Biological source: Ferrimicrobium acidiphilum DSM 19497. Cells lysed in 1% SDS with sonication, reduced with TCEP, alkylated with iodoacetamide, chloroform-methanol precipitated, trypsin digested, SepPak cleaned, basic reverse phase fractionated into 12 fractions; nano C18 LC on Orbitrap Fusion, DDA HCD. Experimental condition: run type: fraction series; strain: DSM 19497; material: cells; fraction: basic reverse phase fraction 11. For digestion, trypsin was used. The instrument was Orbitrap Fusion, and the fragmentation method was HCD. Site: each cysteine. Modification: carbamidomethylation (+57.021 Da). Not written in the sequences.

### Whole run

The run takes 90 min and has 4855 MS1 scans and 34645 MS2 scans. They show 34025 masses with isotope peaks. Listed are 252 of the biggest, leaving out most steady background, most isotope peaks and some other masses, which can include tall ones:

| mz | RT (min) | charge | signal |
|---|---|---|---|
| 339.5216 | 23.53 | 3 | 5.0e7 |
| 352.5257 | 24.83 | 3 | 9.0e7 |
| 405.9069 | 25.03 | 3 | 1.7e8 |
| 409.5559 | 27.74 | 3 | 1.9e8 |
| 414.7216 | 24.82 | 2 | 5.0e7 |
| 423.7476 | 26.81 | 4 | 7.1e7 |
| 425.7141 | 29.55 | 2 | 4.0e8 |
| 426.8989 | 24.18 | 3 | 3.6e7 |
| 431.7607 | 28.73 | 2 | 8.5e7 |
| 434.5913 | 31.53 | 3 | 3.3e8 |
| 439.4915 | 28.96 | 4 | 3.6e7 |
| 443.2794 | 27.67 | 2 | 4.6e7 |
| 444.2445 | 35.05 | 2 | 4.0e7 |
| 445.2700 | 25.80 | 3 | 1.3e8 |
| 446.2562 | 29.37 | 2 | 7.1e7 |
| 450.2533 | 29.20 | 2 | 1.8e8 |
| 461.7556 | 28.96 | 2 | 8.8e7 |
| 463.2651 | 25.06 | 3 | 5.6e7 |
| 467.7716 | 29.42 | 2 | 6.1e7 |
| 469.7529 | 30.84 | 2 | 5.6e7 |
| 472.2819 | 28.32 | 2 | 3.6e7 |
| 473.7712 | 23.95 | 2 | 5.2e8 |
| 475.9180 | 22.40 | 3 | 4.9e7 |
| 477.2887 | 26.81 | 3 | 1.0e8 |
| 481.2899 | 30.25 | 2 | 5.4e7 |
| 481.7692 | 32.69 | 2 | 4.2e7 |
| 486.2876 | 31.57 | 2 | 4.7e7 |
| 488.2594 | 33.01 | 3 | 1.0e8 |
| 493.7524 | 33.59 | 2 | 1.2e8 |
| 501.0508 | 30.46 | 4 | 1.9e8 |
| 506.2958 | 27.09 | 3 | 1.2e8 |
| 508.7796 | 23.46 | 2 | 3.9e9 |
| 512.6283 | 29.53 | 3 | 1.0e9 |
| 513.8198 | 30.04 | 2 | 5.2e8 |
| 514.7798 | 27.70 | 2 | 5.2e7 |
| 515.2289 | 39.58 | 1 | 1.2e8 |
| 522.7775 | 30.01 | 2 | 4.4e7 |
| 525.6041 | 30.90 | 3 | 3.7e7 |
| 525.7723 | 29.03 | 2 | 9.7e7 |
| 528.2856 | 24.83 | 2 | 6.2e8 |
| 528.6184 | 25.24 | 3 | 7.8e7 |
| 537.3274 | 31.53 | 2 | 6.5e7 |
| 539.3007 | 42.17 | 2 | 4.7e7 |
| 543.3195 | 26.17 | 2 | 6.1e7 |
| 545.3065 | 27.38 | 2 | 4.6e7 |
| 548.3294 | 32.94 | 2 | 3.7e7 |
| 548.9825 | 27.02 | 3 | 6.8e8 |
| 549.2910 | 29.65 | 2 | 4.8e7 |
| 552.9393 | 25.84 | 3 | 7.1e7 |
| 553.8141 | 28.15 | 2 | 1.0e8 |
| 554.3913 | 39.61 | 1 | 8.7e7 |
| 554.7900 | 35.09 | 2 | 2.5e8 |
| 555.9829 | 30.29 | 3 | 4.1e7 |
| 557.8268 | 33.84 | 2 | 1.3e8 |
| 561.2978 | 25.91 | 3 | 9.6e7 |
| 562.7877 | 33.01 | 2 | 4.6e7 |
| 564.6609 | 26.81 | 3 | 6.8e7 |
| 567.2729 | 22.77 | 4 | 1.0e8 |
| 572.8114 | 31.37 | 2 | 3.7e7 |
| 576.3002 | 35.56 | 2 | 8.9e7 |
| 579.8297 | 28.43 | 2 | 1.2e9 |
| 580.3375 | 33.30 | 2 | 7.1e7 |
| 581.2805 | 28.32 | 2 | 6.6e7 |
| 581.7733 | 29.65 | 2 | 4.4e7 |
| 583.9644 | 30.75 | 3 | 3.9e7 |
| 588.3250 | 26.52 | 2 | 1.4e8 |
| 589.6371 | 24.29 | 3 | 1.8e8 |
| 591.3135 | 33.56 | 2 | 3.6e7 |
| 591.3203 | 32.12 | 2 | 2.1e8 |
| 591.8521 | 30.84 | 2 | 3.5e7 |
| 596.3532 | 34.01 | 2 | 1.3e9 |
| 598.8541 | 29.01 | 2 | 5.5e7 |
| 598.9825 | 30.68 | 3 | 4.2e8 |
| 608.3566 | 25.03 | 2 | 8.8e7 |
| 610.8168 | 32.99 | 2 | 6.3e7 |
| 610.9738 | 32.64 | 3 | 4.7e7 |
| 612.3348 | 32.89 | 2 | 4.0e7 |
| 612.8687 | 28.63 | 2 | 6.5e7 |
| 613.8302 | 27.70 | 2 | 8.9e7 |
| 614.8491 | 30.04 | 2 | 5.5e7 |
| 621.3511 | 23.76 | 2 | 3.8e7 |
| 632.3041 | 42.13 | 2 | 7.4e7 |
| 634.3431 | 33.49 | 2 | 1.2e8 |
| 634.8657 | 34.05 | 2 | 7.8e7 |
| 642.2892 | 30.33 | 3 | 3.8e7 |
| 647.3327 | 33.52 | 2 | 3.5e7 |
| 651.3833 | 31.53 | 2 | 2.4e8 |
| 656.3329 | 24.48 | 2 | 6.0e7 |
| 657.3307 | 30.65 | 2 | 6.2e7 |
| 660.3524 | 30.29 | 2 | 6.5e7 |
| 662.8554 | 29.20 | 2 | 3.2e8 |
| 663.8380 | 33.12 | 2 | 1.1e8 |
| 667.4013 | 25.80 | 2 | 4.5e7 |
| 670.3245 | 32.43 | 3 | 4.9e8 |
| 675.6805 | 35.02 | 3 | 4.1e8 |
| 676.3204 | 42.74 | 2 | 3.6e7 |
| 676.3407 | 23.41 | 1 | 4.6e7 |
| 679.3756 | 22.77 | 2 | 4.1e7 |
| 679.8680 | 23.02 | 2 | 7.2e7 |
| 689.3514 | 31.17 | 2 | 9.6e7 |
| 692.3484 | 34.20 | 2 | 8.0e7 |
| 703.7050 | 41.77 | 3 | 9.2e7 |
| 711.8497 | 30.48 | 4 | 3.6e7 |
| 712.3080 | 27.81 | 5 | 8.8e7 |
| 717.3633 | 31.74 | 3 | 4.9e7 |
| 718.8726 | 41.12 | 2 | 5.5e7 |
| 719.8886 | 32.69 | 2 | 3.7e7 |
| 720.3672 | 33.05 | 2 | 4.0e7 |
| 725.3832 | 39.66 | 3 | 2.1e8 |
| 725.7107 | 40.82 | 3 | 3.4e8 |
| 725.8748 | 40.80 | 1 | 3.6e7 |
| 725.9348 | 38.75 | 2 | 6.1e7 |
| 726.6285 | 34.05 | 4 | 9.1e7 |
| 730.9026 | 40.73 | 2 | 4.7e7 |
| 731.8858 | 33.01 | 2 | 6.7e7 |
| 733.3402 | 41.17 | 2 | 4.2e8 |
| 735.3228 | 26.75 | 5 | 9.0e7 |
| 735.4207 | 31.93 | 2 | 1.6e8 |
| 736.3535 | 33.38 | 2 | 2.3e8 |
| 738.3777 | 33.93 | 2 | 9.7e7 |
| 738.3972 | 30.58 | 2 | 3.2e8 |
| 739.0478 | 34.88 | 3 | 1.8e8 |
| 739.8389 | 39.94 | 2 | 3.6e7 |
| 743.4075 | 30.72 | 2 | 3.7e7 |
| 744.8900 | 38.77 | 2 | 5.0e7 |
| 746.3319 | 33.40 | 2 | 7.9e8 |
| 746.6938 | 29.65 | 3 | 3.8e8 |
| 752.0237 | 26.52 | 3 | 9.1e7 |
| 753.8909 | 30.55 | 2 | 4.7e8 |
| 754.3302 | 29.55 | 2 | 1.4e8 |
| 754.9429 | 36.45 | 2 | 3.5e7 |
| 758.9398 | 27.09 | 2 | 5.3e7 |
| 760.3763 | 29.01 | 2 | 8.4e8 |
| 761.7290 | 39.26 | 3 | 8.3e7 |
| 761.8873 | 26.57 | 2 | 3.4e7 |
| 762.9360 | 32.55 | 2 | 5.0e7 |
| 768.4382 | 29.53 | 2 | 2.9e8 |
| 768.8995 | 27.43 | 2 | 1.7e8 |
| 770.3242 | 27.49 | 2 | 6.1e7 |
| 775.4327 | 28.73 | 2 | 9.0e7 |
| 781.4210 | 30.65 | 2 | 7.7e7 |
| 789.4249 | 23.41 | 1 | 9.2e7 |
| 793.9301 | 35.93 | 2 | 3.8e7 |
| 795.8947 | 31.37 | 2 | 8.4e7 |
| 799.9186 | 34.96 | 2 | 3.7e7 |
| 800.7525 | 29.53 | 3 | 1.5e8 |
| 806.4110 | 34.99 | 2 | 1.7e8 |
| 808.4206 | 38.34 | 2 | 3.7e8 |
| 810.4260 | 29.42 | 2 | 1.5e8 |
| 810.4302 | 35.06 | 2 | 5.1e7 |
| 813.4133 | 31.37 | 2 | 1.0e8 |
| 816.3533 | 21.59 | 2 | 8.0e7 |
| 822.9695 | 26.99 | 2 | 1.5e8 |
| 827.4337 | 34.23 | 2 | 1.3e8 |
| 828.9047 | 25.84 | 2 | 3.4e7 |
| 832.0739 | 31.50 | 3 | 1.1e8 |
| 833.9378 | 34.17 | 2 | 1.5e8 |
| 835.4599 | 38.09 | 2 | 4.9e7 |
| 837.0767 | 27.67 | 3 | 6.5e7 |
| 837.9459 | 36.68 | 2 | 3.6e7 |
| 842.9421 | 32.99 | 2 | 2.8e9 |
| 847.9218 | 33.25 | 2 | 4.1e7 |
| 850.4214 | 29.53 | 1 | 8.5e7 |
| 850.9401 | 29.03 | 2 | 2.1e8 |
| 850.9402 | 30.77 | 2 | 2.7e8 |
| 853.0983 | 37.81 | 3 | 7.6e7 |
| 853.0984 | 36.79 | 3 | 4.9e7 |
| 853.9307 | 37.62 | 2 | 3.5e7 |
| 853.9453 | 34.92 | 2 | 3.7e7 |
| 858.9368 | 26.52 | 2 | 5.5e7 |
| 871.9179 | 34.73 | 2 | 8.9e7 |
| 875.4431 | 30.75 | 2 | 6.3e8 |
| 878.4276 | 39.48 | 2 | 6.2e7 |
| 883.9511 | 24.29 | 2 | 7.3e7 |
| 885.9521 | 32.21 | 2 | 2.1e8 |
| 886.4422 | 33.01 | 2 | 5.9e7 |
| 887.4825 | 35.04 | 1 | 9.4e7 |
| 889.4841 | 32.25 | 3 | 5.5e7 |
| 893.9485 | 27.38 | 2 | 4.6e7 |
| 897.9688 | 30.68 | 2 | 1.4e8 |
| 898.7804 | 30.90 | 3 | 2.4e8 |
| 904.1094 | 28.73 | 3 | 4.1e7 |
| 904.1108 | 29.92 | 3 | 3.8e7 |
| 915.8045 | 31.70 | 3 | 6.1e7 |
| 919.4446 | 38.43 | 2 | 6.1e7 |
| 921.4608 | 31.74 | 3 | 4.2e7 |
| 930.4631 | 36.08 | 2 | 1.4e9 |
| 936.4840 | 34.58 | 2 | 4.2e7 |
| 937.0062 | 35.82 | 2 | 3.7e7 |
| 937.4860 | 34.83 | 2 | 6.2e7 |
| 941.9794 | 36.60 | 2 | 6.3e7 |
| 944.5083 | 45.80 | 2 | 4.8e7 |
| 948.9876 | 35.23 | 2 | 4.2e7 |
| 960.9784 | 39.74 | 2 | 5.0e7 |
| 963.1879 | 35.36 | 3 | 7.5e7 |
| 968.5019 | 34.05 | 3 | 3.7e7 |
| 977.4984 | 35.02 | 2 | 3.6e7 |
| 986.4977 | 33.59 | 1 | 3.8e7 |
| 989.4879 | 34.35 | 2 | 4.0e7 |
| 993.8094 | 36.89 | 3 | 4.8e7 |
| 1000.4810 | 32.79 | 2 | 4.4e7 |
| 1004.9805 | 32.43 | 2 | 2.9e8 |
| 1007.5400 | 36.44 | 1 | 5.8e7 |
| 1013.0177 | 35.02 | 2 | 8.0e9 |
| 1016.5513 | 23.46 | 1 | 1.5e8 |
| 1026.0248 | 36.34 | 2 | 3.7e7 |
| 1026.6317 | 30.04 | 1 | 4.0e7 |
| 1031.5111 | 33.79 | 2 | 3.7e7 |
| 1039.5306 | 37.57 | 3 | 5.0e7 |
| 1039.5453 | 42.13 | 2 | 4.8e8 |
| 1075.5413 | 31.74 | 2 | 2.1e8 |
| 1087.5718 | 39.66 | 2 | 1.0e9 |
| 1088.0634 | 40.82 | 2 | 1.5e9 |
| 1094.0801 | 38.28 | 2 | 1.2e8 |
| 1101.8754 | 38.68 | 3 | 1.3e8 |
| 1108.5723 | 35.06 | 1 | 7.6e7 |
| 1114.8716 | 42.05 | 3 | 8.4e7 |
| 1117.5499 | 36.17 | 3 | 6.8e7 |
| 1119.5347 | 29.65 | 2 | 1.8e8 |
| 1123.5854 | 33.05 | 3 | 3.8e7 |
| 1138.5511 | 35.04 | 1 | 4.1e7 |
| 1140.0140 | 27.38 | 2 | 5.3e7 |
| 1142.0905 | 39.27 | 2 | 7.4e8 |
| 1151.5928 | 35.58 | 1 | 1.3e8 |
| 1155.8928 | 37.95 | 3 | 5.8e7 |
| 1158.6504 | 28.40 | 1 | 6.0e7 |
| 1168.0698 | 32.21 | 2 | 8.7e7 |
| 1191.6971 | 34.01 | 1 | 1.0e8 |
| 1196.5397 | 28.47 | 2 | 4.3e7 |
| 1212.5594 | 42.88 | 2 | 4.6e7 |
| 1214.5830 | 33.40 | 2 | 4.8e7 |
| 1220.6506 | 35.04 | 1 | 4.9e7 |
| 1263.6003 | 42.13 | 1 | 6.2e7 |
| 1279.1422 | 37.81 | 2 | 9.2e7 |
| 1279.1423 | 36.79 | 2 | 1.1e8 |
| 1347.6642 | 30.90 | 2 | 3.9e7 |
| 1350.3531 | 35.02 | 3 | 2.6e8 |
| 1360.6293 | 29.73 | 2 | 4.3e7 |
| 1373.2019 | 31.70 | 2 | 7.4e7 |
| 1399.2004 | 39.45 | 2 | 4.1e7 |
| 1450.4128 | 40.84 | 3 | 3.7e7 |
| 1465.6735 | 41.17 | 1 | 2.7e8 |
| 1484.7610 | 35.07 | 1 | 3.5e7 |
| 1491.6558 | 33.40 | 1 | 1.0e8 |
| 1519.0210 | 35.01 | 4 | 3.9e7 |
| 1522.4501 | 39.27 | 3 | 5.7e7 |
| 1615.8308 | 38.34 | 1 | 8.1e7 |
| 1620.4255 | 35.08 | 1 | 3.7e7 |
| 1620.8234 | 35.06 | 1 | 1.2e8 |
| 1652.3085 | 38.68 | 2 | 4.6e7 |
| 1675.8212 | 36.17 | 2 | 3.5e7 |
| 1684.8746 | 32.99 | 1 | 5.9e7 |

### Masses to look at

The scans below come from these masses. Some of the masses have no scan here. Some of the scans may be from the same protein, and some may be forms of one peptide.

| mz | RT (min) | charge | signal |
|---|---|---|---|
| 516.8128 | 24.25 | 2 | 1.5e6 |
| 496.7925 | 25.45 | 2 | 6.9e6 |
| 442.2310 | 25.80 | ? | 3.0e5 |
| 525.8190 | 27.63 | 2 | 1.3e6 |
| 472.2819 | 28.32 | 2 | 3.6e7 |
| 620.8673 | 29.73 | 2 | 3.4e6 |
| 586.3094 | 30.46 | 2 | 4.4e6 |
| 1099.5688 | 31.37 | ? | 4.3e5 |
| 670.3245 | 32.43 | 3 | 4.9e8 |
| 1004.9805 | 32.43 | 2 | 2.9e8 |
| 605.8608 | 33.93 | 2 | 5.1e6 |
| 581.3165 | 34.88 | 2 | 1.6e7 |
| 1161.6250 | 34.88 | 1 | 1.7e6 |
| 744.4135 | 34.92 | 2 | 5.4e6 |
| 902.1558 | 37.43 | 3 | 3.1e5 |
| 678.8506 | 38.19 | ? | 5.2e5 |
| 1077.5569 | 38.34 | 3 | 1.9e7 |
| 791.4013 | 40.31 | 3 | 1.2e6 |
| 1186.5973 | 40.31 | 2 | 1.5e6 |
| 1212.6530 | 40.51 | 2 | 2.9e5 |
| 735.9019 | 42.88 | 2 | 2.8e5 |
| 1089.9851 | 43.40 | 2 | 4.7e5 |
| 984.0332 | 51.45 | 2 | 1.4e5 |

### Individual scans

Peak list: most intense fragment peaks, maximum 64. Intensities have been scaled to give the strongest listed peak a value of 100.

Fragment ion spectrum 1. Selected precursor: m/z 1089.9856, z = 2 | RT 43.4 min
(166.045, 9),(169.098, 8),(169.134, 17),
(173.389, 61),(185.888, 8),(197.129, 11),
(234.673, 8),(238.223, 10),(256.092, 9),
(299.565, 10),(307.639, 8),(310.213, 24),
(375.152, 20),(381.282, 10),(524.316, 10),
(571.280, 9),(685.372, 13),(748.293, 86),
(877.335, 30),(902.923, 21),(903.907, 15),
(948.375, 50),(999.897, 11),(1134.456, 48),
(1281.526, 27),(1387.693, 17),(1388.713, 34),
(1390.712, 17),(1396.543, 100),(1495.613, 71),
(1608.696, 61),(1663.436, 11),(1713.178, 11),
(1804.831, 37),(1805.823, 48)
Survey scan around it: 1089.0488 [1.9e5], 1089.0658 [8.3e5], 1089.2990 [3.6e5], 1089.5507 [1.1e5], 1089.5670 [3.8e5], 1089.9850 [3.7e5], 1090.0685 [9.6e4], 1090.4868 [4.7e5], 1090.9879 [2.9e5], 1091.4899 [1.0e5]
Peak labels: -
Call: unidentified

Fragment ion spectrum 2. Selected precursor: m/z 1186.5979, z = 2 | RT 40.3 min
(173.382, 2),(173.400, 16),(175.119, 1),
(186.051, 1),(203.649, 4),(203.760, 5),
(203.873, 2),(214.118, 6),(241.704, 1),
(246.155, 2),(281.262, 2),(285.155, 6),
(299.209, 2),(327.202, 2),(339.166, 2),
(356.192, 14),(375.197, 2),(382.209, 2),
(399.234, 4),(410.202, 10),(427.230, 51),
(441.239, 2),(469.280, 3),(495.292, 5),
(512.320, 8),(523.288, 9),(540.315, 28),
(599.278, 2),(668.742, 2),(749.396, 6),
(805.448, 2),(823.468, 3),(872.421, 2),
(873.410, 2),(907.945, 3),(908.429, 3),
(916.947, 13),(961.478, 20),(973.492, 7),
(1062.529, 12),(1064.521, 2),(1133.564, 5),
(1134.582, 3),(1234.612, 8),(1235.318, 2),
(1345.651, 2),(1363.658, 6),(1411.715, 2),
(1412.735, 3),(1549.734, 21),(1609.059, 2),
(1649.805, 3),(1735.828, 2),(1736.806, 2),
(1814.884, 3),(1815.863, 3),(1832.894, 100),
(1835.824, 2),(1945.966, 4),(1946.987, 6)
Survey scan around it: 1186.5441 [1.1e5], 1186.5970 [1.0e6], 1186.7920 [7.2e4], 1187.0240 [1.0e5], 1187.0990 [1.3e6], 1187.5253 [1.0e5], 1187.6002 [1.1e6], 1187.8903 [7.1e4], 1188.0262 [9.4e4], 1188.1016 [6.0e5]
Peak labels: y1 +R at 175.12, y2 +A at 246.16, y3 +E at 375.20, y6 +QFV at 749.40, y8 +PD at 961.48, y9 +T at 1062.53, y10 +A at 1133.56, y11 +T at 1234.61, y12 +E at 1363.66, y13 +W at 1549.73, y15 +SV at 1735.83, y16 +P at 1832.89, y16^2 at 916.95, y17 +I at 1945.97, y17^2 at 973.49, b2 +NV at 214.12, b3 +A at 285.16, b4 +A at 356.19, b5 +A at 427.23, b6 +I at 540.32, b9 +PSV at 823.47, b14 at 1411.72, y12-H2O at 1345.65, y16-H2O at 1814.88, y16-NH3 at 1815.86, y16-H2O^2 at 907.95, y16-NH3^2 at 908.43, b4-NH3 at 339.17, b5-NH3 at 410.20, b6-NH3 at 523.29, b9-H2O at 805.45, a5 at 399.23, a6 at 512.32, internal-AAAI at 327.20
Call: NVAAAIPSVWETATPDQFVEAR
Confidence in the match: 99%

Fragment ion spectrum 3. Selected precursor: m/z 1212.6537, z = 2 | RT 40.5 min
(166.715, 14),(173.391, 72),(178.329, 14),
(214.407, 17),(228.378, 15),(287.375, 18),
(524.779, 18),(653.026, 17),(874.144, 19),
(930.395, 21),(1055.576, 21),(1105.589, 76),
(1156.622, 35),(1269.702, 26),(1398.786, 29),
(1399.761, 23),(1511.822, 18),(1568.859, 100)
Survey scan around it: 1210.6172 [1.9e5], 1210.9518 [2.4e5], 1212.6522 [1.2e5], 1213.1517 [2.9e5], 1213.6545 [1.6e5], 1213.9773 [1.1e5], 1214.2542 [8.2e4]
Peak labels: y10 at 1055.58, y11 +T at 1156.62, y12 +I at 1269.70, y13 +E at 1398.79, y14 +L at 1511.82, y15 +G at 1568.86, y22^2 at 1105.59
Call: LTPGESATVGLEITNASPVIDAIR
Confidence in the match: 90%

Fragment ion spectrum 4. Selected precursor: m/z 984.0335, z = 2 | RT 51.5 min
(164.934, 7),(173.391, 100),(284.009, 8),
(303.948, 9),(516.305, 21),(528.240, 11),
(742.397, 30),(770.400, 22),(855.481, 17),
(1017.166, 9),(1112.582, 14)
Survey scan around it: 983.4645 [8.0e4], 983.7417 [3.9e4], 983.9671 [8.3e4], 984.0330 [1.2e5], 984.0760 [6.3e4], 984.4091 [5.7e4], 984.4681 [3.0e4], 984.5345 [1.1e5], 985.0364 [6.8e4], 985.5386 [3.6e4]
Peak labels: y5 at 516.31, y7 +PE at 742.40, y8 +L at 855.48, b10 at 1112.58
Call: LAELDDLITQLPEPTVSL
Confidence in the match: 60%

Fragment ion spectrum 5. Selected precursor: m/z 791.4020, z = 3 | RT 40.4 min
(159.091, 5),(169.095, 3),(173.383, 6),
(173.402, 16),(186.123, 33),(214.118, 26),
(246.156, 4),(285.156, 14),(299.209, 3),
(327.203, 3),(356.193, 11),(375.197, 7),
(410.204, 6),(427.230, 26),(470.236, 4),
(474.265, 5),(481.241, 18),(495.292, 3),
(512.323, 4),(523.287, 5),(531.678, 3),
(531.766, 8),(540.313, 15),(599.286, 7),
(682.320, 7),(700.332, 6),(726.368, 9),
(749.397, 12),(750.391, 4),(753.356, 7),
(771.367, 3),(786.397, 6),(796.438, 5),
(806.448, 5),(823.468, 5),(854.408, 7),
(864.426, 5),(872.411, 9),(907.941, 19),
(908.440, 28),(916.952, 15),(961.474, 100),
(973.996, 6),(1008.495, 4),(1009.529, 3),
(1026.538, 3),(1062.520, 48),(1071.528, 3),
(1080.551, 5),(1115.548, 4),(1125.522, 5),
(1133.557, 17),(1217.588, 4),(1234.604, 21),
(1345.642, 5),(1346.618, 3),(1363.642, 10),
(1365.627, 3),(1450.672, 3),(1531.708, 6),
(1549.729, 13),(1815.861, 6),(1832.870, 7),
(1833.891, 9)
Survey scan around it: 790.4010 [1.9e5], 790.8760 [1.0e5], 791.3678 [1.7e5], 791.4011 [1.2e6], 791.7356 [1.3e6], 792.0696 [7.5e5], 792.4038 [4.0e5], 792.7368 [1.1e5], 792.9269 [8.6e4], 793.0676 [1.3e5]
Same neutral mass as scan 2, in a different charge state and at about the same time. The peaks in common include scan 2's y8, y9, y10, y11, y12, y13, y16 and y16^2.
Peak labels: y2 +AR at 246.16, y3 +E at 375.20, y4 +V at 474.27, y6 +QF at 749.40, y7 +D at 864.43, y8 +P at 961.47, y8^2 at 481.24, y9 +T at 1062.52, y9^2 at 531.77, y10 +A at 1133.56, y11 +T at 1234.60, y12 +E at 1363.64, y12^2 at 682.32, y13 +W at 1549.73, y16 +PSV at 1832.87, y16^2 at 916.95, b2 +NV at 214.12, b3 +A at 285.16, b4 +A at 356.19, b5 +A at 427.23, b6 +I at 540.31, b9 +PSV at 823.47, y10-H2O at 1115.55, y11-NH3 at 1217.59, y12-H2O at 1345.64, y12-NH3 at 1346.62, y13-H2O at 1531.71, y16-NH3 at 1815.86, y16-H2O^2 at 907.94, y16-NH3^2 at 908.44, y20-NH3^2 at 1071.53, b5-NH3 at 410.20, b6-NH3 at 523.29, b9-NH3 at 806.45, a2 at 186.12, a6 at 512.32, internal-AAAI at 327.20, internal-PSVWE at 599.29, internal-PSVWET at 700.33, immonium W at 159.09
Call: NVAAAIPSVWETATPDQFVEAR
Confidence in the match: 99%

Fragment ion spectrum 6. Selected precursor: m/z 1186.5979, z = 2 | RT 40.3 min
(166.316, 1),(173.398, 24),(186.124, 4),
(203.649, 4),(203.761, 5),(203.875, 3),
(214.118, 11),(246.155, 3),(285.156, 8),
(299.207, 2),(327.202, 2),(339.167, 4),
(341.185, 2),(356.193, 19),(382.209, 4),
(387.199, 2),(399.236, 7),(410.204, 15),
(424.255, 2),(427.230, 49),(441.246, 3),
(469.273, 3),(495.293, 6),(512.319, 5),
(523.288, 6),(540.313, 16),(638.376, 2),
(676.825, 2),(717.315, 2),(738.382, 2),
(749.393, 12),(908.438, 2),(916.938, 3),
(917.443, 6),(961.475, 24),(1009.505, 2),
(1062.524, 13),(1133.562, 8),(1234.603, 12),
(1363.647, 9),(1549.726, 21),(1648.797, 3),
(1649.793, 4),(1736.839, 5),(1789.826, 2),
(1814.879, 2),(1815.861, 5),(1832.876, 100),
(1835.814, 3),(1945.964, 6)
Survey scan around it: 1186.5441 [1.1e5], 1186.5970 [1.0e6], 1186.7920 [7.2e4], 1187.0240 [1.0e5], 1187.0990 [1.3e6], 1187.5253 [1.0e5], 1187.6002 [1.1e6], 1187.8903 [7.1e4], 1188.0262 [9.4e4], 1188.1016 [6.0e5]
The same precursor as scan 2 and at about the same time. Shared peaks include scan 2's y9, y10, y11, y12, y13, y16, y16^2 and y17.
Peak labels: y2 +AR at 246.16, y6 at 749.39, y8 +PD at 961.48, y9 +T at 1062.52, y10 +A at 1133.56, y11 +T at 1234.60, y12 +E at 1363.65, y13 +W at 1549.73, y14 +V at 1648.80, y16 +PS at 1832.88, y16^2 at 916.94, y17 +I at 1945.96, b2 +NV at 214.12, b3 +A at 285.16, b4 +A at 356.19, b5 +A at 427.23, b6 +I at 540.31, y16-H2O at 1814.88, y16-NH3 at 1815.86, y16-NH3^2 at 908.44, b4-NH3 at 339.17, b5-NH3 at 410.20, b6-NH3 at 523.29, a2 at 186.12, a5 at 399.24, a6 at 512.32, internal-AAAI at 327.20, y14 13C at 1649.79
Call: NVAAAIPSVWETATPDQFVEAR
Confidence in the match: 99%

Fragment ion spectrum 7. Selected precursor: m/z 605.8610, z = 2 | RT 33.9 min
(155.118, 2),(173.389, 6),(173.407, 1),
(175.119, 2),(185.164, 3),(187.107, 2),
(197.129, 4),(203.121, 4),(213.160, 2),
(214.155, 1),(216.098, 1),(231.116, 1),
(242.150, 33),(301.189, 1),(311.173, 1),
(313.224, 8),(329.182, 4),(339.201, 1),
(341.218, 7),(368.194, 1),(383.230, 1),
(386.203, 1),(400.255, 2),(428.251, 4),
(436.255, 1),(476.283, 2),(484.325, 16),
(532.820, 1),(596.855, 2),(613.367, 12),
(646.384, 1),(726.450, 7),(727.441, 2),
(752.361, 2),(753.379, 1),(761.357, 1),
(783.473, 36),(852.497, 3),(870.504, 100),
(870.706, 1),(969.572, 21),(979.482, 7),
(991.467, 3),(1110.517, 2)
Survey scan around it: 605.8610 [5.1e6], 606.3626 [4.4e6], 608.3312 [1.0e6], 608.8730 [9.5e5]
Peak labels: y1 +R at 175.12, y4 +PLV at 484.33, y5 +E at 613.37, y6 +L at 726.45, y7 +G at 783.47, y8 +S at 870.50, y9 +V at 969.57, b3 +GAL at 242.15, b4 +V at 341.22, b5 +S at 428.25, y8-H2O at 852.50, y9-H2O^2 at 476.28, a3 at 214.16, a4 at 313.22, a5 at 400.26, precursor-H2O^2 at 596.86, internal-LV-CO at 185.16, internal-VS at 187.11, internal-LV at 213.16
Call: GALVSGLEPLVR
Confidence in the match: 99%
Apparently also in the isolation window: VMNLDRFDLS, 2+, precursor 605.30. Ions: b2 at 231.12, y6 at 752.36, y8 at 979.48, b8 at 991.47, y9 at 1110.52

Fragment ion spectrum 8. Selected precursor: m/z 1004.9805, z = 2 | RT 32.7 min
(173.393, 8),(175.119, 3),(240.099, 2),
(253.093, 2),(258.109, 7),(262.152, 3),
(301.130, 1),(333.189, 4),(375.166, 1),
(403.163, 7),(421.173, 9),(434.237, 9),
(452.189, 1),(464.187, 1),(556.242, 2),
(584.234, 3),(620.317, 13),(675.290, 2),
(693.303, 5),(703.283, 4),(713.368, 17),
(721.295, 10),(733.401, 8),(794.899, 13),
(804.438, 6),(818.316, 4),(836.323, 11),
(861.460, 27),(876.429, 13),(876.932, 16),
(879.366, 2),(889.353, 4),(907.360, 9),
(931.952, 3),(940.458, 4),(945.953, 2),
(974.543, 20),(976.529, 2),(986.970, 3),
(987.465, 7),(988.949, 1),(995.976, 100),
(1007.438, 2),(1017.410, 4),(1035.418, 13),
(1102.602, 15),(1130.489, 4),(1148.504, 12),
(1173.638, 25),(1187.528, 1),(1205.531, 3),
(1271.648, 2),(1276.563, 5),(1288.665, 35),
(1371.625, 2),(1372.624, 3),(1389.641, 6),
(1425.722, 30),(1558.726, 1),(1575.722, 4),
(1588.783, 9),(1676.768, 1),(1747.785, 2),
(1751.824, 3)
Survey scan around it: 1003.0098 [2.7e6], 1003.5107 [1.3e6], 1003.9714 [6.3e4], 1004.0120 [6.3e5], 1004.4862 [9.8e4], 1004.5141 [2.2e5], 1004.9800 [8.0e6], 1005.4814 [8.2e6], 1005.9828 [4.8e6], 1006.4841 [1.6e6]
Peak labels: y1 +R at 175.12, y2 +S at 262.15, y3 +A at 333.19, y4 +T at 434.24, y5 +W at 620.32, y6 +L at 733.40, y7 +A at 804.44, y8 +G at 861.46, y9 +L at 974.54, y10 +Q at 1102.60, y11 +A at 1173.64, y12 +D at 1288.67, y13 +H at 1425.72, y13^2 at 713.37, y14 +Y at 1588.78, y14^2 at 794.90, y15^2 +Y at 876.43, y16^2 +Q at 940.46, b2 +EQ at 258.11, b3 +Y at 421.17, b4 +Y at 584.23, b5 +H at 721.30, b6 +D at 836.32, b7 +A at 907.36, b8 +Q at 1035.42, b9 +L at 1148.50, b10 +G at 1205.53, b11 +A at 1276.56, b12 +L at 1389.64, b13 +W at 1575.72, b14 +T at 1676.77, y12-NH3 at 1271.65, y16-NH3^2 at 931.95, b2-H2O at 240.10, b3-H2O at 403.16, b5-H2O at 703.28, b6-H2O at 818.32, b7-H2O at 889.35, b8-H2O at 1017.41, b9-H2O at 1130.49, b12-H2O at 1371.63, b12-NH3 at 1372.62, a4 at 556.24, a5 at 693.30, a7 at 879.37, precursor-H2O^2 at 995.98, internal-HD at 253.09, internal-YH at 301.13, internal-HDAQ at 452.19, y15^2 13C at 876.93
Call: EQYYHDAQLGALWTASR
Confidence in the match: 99%

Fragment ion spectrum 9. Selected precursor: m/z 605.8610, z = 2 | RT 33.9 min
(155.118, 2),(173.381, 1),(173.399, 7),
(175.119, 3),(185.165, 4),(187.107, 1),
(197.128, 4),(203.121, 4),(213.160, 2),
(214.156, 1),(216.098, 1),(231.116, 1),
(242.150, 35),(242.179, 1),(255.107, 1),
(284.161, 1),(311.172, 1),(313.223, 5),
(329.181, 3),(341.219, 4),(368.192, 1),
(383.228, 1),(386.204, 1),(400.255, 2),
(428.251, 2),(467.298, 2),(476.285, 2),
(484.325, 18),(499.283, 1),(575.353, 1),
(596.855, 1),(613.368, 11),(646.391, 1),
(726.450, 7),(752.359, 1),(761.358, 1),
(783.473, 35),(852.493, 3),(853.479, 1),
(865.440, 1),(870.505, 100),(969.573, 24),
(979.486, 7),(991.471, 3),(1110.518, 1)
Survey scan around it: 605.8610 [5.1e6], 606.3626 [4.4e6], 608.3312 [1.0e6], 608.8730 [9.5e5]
The same precursor as scan 7 and at about the same time. Recurring here: that scan's b5, y1, y4, y5, y6, y7, y8 and y9.
Peak labels: y1 +R at 175.12, y4 +PLV at 484.33, y5 +E at 613.37, y6 +L at 726.45, y7 +G at 783.47, y8 +S at 870.51, y9 +V at 969.57, b3 +GAL at 242.15, b4 +V at 341.22, b5 +S at 428.25, y4-NH3 at 467.30, y8-H2O at 852.49, y8-NH3 at 853.48, y9-H2O^2 at 476.29, a3 at 214.16, a4 at 313.22, a5 at 400.26, precursor-H2O^2 at 596.86, internal-LV-CO at 185.17, internal-VS at 187.11, internal-LV at 213.16
Call: GALVSGLEPLVR
Confidence in the match: 99%
Apparently also in the isolation window: VMNLDRFDLS, 2+, precursor 605.30. Ions: b2 at 231.12, y6 at 752.36, y7 at 865.44, y8 at 979.49, b8 at 991.47

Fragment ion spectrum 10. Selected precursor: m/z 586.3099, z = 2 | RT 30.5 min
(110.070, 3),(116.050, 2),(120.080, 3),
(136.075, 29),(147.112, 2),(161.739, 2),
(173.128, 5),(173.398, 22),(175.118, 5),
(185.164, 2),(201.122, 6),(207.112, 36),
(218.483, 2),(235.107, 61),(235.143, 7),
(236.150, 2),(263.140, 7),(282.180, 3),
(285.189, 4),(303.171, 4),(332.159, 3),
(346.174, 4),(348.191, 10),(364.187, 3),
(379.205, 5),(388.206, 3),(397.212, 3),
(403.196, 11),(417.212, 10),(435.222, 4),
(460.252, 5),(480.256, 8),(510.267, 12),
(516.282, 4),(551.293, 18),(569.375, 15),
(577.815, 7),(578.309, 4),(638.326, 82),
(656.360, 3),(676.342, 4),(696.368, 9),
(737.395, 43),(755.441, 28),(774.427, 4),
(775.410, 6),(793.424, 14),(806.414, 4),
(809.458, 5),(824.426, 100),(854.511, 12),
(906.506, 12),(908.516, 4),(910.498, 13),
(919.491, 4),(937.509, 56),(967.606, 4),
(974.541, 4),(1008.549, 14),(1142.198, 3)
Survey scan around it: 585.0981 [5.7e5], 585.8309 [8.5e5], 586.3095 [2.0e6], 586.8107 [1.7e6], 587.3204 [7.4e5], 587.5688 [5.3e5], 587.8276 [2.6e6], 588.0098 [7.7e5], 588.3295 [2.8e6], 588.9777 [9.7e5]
Peak labels: y1 +R at 175.12, y3 +GF at 379.21, y4 +T at 480.26, y5 +A at 551.29, y6 +S at 638.33, y7 +V at 737.40, y8 +S at 824.43, y9 +L at 937.51, y10 +A at 1008.55, b2 +YA at 235.11, b3 +L at 348.19, b4 +S at 435.22, y8-H2O at 806.41, y9-H2O at 919.49, y9-H2O^2 at 460.25, b4-H2O at 417.21, b5-H2O at 516.28, a2 at 207.11, internal-LS-CO at 173.13, internal-LS at 201.12, immonium F at 120.08, immonium Y at 136.08
Call: YALSVSATGFR
Confidence in the match: 99%

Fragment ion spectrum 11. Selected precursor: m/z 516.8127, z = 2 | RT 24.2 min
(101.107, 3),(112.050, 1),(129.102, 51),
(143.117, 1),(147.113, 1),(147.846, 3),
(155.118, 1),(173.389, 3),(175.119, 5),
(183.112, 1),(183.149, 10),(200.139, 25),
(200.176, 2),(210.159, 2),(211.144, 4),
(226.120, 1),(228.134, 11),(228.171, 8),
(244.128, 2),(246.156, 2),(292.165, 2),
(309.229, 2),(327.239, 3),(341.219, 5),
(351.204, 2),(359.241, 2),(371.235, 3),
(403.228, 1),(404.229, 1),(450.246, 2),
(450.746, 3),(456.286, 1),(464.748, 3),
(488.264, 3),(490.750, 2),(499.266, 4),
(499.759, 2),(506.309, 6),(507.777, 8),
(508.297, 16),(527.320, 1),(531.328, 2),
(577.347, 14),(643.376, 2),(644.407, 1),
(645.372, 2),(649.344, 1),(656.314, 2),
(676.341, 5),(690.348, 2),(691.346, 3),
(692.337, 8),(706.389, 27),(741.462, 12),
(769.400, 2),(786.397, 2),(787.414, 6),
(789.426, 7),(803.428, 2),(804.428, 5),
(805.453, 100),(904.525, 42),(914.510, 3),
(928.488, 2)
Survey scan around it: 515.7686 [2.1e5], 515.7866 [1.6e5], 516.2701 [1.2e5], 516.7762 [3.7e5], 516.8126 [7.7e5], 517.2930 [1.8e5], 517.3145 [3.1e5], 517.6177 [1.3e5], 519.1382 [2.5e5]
Peak labels: y1 +R at 175.12, y2 +A at 246.16, y3 +L at 359.24, y4 +F at 506.31, y5 +A at 577.35, y6 +E at 706.39, y7 +V at 805.45, y7^2 at 403.23, y8 +V at 904.53, b2 +KV at 228.17, b3 +V at 327.24, b4 +E at 456.29, b5 +A at 527.32, b2-H2O at 210.16, b2-NH3 at 211.14, b3-H2O at 309.23, a1 at 101.11, a2 at 200.18, precursor-NH3^2 at 508.30
Call: KVVEAFLAR
Confidence in the match: 99%

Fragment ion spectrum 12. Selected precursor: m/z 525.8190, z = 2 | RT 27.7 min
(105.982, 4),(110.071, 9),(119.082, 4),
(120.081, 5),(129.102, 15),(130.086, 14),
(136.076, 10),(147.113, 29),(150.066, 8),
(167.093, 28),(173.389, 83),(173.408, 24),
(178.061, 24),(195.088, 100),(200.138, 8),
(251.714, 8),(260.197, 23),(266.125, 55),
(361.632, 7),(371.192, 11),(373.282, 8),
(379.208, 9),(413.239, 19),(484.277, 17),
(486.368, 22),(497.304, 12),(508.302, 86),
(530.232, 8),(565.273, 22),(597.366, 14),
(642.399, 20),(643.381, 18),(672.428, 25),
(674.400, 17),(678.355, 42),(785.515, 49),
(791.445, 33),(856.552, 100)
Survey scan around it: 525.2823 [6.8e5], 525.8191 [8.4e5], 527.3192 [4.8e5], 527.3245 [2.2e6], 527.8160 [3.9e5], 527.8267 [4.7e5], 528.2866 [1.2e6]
Peak labels: y1 +K at 147.11, y2 +I at 260.20, y3 +L at 373.28, y4 +I at 486.37, y6 +AD at 672.43, y7 +I at 785.52, y8 +A at 856.55, y9^2 +H at 497.30, b2 +GH at 195.09, b3 +A at 266.13, b4 +I at 379.21, b6 +AD at 565.27, b7 +I at 678.36, b8 +L at 791.45, y1-H2O at 129.10, y1-NH3 at 130.09, a2 at 167.09, internal-AIAD at 371.19, internal-IADI at 413.24, immonium H at 110.07
Call: GHAIADILIK
Confidence in the match: 99%

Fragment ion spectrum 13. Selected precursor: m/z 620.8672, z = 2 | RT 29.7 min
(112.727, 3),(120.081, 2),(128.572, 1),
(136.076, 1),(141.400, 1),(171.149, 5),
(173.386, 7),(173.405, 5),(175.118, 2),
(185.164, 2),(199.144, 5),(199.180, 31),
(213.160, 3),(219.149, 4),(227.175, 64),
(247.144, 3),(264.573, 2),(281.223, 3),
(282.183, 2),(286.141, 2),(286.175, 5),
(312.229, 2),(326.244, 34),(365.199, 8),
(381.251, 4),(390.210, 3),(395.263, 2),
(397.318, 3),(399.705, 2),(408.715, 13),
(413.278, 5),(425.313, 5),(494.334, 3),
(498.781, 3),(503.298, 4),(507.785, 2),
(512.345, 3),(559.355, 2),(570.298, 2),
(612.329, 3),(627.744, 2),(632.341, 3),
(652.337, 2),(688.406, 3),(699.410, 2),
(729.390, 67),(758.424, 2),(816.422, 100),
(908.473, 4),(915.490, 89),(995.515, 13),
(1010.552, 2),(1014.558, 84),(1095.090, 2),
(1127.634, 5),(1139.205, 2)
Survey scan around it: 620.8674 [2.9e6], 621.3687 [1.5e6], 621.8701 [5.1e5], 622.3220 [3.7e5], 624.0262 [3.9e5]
Peak labels: y1 +R at 175.12, y3 +SQ at 390.21, y4 +L at 503.30, y5 +E at 632.34, y6 +P at 729.39, y6^2 at 365.20, y7 +S at 816.42, y7^2 at 408.72, y8 +V at 915.49, y9 +V at 1014.56, y9^2 at 507.79, y10 +L at 1127.63, b2 +IL at 227.18, b3 +V at 326.24, b4 +V at 425.31, b5 +S at 512.35, y7-H2O^2 at 399.71, y9-H2O^2 at 498.78, b5-H2O at 494.33, a2 at 199.18, a4 at 397.32, internal-VV-CO at 171.15, internal-LV-CO at 185.16, internal-VV at 199.14, internal-LV at 213.16, internal-VVS at 286.18, internal-LVV at 312.23
Call: ILVVSPELSQR
Confidence in the match: 99%

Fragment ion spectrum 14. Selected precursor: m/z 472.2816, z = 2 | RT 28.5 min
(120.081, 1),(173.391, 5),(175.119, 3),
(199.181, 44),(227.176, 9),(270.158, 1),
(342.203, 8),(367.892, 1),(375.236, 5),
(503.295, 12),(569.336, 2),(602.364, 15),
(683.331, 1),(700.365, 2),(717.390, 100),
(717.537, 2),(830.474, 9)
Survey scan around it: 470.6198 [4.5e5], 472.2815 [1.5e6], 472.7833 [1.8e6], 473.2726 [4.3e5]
Peak labels: y1 +R at 175.12, y3 +SL at 375.24, y4 +Q at 503.30, y5 +V at 602.36, y6 +D at 717.39, y7 +I at 830.47, b2 +LI at 227.18, b3 +D at 342.20, y6-NH3 at 700.37, a2 at 199.18
Call: LIDVQSLR
Confidence in the match: 99%

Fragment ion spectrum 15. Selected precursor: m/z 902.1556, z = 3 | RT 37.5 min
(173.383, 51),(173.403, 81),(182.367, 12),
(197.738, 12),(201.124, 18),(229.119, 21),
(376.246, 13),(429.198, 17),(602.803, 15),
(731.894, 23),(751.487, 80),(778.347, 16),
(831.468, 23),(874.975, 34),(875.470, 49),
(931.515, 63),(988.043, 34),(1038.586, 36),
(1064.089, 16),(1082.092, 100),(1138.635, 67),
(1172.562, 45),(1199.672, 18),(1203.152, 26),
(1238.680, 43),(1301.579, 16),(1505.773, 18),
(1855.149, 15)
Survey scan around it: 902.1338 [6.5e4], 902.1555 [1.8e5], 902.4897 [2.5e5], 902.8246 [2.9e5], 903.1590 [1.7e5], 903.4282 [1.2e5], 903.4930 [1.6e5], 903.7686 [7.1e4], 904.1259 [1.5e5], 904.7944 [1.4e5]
Peak labels: y7 at 751.49, y7^2 at 376.25, y14 at 1505.77, y15^2 +R at 831.47, y16^2 +S at 874.98, y17^2 +L at 931.52, y18^2 +L at 988.04, y19^2 +T at 1038.59, y20^2 +S at 1082.09, y21^2 +L at 1138.64, y22^2 +E at 1203.15, y23^2 +A at 1238.68, b2 +VE at 229.12, b4 +AE at 429.20, b11 at 1199.67, a2 at 201.12, y16^2 13C at 875.47
Call: VEAELSTLLSRPAEAQ(+0.98)QEPPVGLIR
Confidence in the match: 45%
Next best: VEAELSTLLSRPAEAQQ(+0.98)EPPVGLIR, 40%

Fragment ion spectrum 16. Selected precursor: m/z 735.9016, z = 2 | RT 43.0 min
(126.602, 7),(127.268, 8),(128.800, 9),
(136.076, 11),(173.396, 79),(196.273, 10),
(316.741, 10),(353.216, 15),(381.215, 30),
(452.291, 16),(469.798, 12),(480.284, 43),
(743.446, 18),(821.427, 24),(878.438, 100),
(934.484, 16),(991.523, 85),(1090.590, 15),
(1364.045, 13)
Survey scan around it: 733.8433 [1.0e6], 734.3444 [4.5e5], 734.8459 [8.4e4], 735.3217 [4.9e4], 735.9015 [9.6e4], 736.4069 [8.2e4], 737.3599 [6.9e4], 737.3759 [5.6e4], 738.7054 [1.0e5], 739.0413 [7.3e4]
Peak labels: y7 at 821.43, y8 +G at 878.44, y9 +L at 991.52, y10 +V at 1090.59, b4 at 381.22, b5 +V at 480.28, a5 at 452.29
Call: (-17.03)-QGVLVLGPSESFVR
Confidence in the match: 90%

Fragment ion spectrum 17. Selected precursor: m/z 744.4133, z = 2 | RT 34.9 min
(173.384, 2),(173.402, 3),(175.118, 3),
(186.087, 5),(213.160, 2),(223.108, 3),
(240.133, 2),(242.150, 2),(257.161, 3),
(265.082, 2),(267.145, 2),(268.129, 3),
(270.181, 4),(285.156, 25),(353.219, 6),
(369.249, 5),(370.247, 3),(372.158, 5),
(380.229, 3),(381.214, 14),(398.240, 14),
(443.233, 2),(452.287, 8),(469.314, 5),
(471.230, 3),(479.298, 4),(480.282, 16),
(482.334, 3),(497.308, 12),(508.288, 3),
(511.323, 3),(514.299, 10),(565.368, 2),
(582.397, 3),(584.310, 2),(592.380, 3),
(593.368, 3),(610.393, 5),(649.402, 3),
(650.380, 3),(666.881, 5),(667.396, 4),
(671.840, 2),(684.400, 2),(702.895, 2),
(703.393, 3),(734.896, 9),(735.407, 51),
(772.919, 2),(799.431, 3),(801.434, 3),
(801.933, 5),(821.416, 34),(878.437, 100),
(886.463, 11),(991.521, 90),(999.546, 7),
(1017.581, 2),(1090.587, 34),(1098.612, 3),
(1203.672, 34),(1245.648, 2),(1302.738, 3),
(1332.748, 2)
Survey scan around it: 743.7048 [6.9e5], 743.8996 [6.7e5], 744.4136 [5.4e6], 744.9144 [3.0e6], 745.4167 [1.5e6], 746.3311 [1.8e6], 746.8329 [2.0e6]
Relative to scan 16, this peptide measures about 17.02 Da heavier. Recurring here: scan 16's y7, y8, y9 and y10. Moved by the same mass: scan 16's b4 to 398.24, b5 to 497.31.
Peak labels: y1 +R at 175.12, y4 +SFV at 508.29, y7 +PSE at 821.42, y8 +G at 878.44, y9 +L at 991.52, y10 +V at 1090.59, y11 +L at 1203.67, y12 +V at 1302.74, b2 +QG at 186.09, b3 +V at 285.16, b4 +L at 398.24, b5 +V at 497.31, b6 +L at 610.39, b3-H2O at 267.15, b3-NH3 at 268.13, b4-H2O at 380.23, b4-NH3 at 381.21, b5-H2O at 479.30, b5-NH3 at 480.28, b6-H2O at 592.38, b6-NH3 at 593.37, b7-H2O at 649.40, a3 at 257.16, a4 at 370.25, a5 at 469.31, a6 at 582.40, precursor-H2O^2 at 735.41, internal-VL at 213.16, internal-GVL at 270.18, internal-GVLV at 369.25
Call: QGVLVLGPSESFVR
Confidence in the match: 99%

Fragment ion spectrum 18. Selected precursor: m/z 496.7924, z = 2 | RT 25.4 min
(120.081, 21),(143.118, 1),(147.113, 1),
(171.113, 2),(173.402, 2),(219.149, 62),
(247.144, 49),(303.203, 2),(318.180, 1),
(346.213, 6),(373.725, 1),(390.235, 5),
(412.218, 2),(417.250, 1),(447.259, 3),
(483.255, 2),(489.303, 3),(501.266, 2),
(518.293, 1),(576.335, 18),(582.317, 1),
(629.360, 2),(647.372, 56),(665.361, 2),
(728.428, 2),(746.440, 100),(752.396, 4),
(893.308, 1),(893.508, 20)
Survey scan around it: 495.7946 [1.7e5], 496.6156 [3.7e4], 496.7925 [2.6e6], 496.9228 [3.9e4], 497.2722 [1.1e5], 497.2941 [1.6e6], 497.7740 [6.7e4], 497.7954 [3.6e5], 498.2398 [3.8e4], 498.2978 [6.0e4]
Peak labels: y1 +K at 147.11, y3 +GV at 303.20, y4 +S at 390.24, y5 +V at 489.30, y6 +S at 576.34, y7 +A at 647.37, y8 +V at 746.44, y8^2 at 373.73, y9 +F at 893.51, y9^2 at 447.26, b2 +VF at 247.14, b3 +V at 346.21, b4 +A at 417.25, y7-H2O at 629.36, y8-H2O at 728.43, a2 at 219.15, internal-VA-CO at 143.12, internal-VA at 171.11, internal-FVA at 318.18, immonium F at 120.08
Call: VFVASVSGVK
Confidence in the match: 99%

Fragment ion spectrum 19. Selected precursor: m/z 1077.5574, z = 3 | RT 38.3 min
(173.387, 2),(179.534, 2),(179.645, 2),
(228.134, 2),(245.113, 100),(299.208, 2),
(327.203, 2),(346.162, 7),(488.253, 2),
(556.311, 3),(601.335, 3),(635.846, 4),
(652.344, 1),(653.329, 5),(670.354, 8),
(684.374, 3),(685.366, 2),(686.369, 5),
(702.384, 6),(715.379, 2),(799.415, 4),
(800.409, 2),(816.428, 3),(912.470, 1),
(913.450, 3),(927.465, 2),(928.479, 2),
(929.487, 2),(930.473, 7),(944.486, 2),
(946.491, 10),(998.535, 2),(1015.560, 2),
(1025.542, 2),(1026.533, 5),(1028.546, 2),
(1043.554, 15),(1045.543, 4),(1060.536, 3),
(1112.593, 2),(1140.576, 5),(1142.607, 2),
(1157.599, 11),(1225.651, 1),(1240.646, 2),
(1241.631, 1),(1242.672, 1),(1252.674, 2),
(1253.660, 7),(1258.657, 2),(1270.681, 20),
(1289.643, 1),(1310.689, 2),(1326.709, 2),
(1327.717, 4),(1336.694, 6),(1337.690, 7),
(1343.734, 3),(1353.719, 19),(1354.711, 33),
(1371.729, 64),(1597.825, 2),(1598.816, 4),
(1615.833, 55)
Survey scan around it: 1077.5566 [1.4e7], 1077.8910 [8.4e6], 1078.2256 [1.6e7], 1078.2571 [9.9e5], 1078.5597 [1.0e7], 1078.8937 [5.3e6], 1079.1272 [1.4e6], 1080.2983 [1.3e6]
Peak labels: y11 at 1043.55, y13^2 +GT at 601.34, y6-H2O at 556.31, y11-NH3 at 1026.53, y25-NH3^2 at 1242.67
Call: M(+15.99)GLRASPTGDLVFESVRVPGTALVGEVGDGVK picked at isotope +1
Confidence in the match: 45%
Next best: MGLRASPTGDLVFESVRVP(+15.99)GTALVGEVGDGVK picked at isotope +1, 10%

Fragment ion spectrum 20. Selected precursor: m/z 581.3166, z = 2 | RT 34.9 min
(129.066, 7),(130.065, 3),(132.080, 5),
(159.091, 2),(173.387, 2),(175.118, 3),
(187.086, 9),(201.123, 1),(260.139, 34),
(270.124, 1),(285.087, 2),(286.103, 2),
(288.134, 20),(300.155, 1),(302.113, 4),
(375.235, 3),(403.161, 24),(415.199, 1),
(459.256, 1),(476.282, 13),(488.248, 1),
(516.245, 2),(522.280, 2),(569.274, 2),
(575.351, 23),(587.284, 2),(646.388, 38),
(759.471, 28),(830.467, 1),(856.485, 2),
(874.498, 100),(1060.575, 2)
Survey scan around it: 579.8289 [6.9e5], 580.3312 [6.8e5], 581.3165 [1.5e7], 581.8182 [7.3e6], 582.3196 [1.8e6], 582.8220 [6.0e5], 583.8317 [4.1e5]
Peak labels: y1 +R at 175.12, y3 +SL at 375.24, y4 +T at 476.28, y5 +V at 575.35, y6 +A at 646.39, y7 +L at 759.47, y8 +D at 874.50, y9 +W at 1060.58, b2 +TW at 288.13, b3 +D at 403.16, b4 +L at 516.25, b5 +A at 587.28, y4-NH3 at 459.26, y8-H2O at 856.49, y9-NH3^2 at 522.28, b2-H2O at 270.12, b5-H2O at 569.27, a2 at 260.14, a4 at 488.25, internal-VT at 201.12, internal-DLA at 300.16, internal-WD at 302.11, internal-WDL at 415.20, immonium W at 159.09
Call: TWDLAVTSLR
Confidence in the match: 99%

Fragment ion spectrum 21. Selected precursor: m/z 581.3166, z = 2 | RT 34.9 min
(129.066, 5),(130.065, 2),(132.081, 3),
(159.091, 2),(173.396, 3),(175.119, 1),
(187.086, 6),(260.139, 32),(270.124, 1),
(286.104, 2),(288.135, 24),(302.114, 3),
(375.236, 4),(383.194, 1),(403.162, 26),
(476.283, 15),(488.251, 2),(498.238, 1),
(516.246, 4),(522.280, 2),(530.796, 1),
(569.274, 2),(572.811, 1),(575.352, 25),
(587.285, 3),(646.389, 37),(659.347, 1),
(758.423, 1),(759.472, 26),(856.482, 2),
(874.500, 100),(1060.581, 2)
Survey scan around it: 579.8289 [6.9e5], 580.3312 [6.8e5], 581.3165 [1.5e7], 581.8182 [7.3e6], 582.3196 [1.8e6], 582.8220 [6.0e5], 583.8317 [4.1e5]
Same precursor as scan 20 and at about the same time. Shared peaks include that scan's y1, y3, y4, y5, y6, y7, y8 and y9.
Peak labels: y1 +R at 175.12, y3 +SL at 375.24, y4 +T at 476.28, y5 +V at 575.35, y6 +A at 646.39, y7 +L at 759.47, y8 +D at 874.50, y9 +W at 1060.58, y9^2 at 530.80, b2 +TW at 288.14, b3 +D at 403.16, b4 +L at 516.25, b5 +A at 587.29, y8-H2O at 856.48, y9-NH3^2 at 522.28, b2-H2O at 270.12, b4-H2O at 498.24, b5-H2O at 569.27, a2 at 260.14, a4 at 488.25, internal-WD at 302.11, immonium W at 159.09
Call: TWDLAVTSLR
Confidence in the match: 99%

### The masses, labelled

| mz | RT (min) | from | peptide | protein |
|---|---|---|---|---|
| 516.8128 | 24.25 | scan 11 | KVVEAFLAR | helD |
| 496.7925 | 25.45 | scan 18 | VFVASVSGVK | helD |
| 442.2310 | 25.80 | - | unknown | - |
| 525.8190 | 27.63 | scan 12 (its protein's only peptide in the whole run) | GHAIADILIK | acdA5 (rests on one peptide) |
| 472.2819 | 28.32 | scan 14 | LIDVQSLR | Cna protein B-type domain protein (A0A0D8FQT9) |
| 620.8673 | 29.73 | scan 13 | ILVVSPELSQR | helD |
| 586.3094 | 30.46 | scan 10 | YALSVSATGFR | Cna protein B-type domain protein (A0A0D8FQT9) |
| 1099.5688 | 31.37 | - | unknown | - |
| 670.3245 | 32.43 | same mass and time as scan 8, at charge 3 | EQYYHDAQLGALWTASR | Cytochrome aa3 subunit 3 (A0A0D8FRA8) |
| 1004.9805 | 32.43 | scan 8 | EQYYHDAQLGALWTASR | Cytochrome aa3 subunit 3 (A0A0D8FRA8) |
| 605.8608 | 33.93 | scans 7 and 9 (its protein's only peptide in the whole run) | GALVSGLEPLVR | cysI (rests on one peptide) |
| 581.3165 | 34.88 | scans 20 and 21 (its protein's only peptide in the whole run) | TWDLAVTSLR | Uncharacterized protein (A0A0D8FUY4) (rests on one peptide) |
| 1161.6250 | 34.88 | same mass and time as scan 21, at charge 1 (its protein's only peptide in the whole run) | TWDLAVTSLR | Uncharacterized protein (A0A0D8FUY4) (rests on one peptide) |
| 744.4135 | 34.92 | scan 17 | QGVLVLGPSESFVR | helD |
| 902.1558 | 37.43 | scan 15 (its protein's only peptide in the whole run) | VEAELSTLLSRPAEAQ(+0.98)QEPPVGLIR (site uncertain) | Uncharacterized protein (A0A0D8FYP2) (rests on one peptide) |
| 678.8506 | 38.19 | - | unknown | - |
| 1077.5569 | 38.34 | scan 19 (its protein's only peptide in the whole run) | M(+15.99)GLRASPTGDLVFESVRVPGTALVGEVGDGVK picked at isotope +1 (only a guess) | acdA5, if the peptide is right (rests on one peptide) |
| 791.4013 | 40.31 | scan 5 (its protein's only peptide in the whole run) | NVAAAIPSVWETATPDQFVEAR | Uncharacterized protein (A0A0D8FRH0) (rests on one peptide) |
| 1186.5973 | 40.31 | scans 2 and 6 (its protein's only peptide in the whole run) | NVAAAIPSVWETATPDQFVEAR | Uncharacterized protein (A0A0D8FRH0) (rests on one peptide) |
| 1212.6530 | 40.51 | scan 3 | LTPGESATVGLEITNASPVIDAIR | Cna protein B-type domain protein (A0A0D8FQT9) |
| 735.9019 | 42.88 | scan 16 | (-17.03)-QGVLVLGPSESFVR | helD |
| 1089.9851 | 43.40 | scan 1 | unknown | - |
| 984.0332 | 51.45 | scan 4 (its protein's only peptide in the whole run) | LAELDDLITQLPEPTVSL (uncertain) | Putative zinc ribbon domain protein (A0A0D8FU14), if the peptide is right (rests on one peptide) |

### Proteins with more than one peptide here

- Scans 3, 10 and 14: 3 peptides of Cna protein B-type domain protein (FEAC_27460, A0A0D8FQT9). These scans cover residues 18-41, 341-351 and 366-373 of its 655 residues.
- Scans 11, 13, 16, 17 and 18: 4 peptides of Helicase IV (helD, A0A0D8FYP0). These scans cover residues 248-261, 334-344, 361-369 and 663-672 of its 725 residues.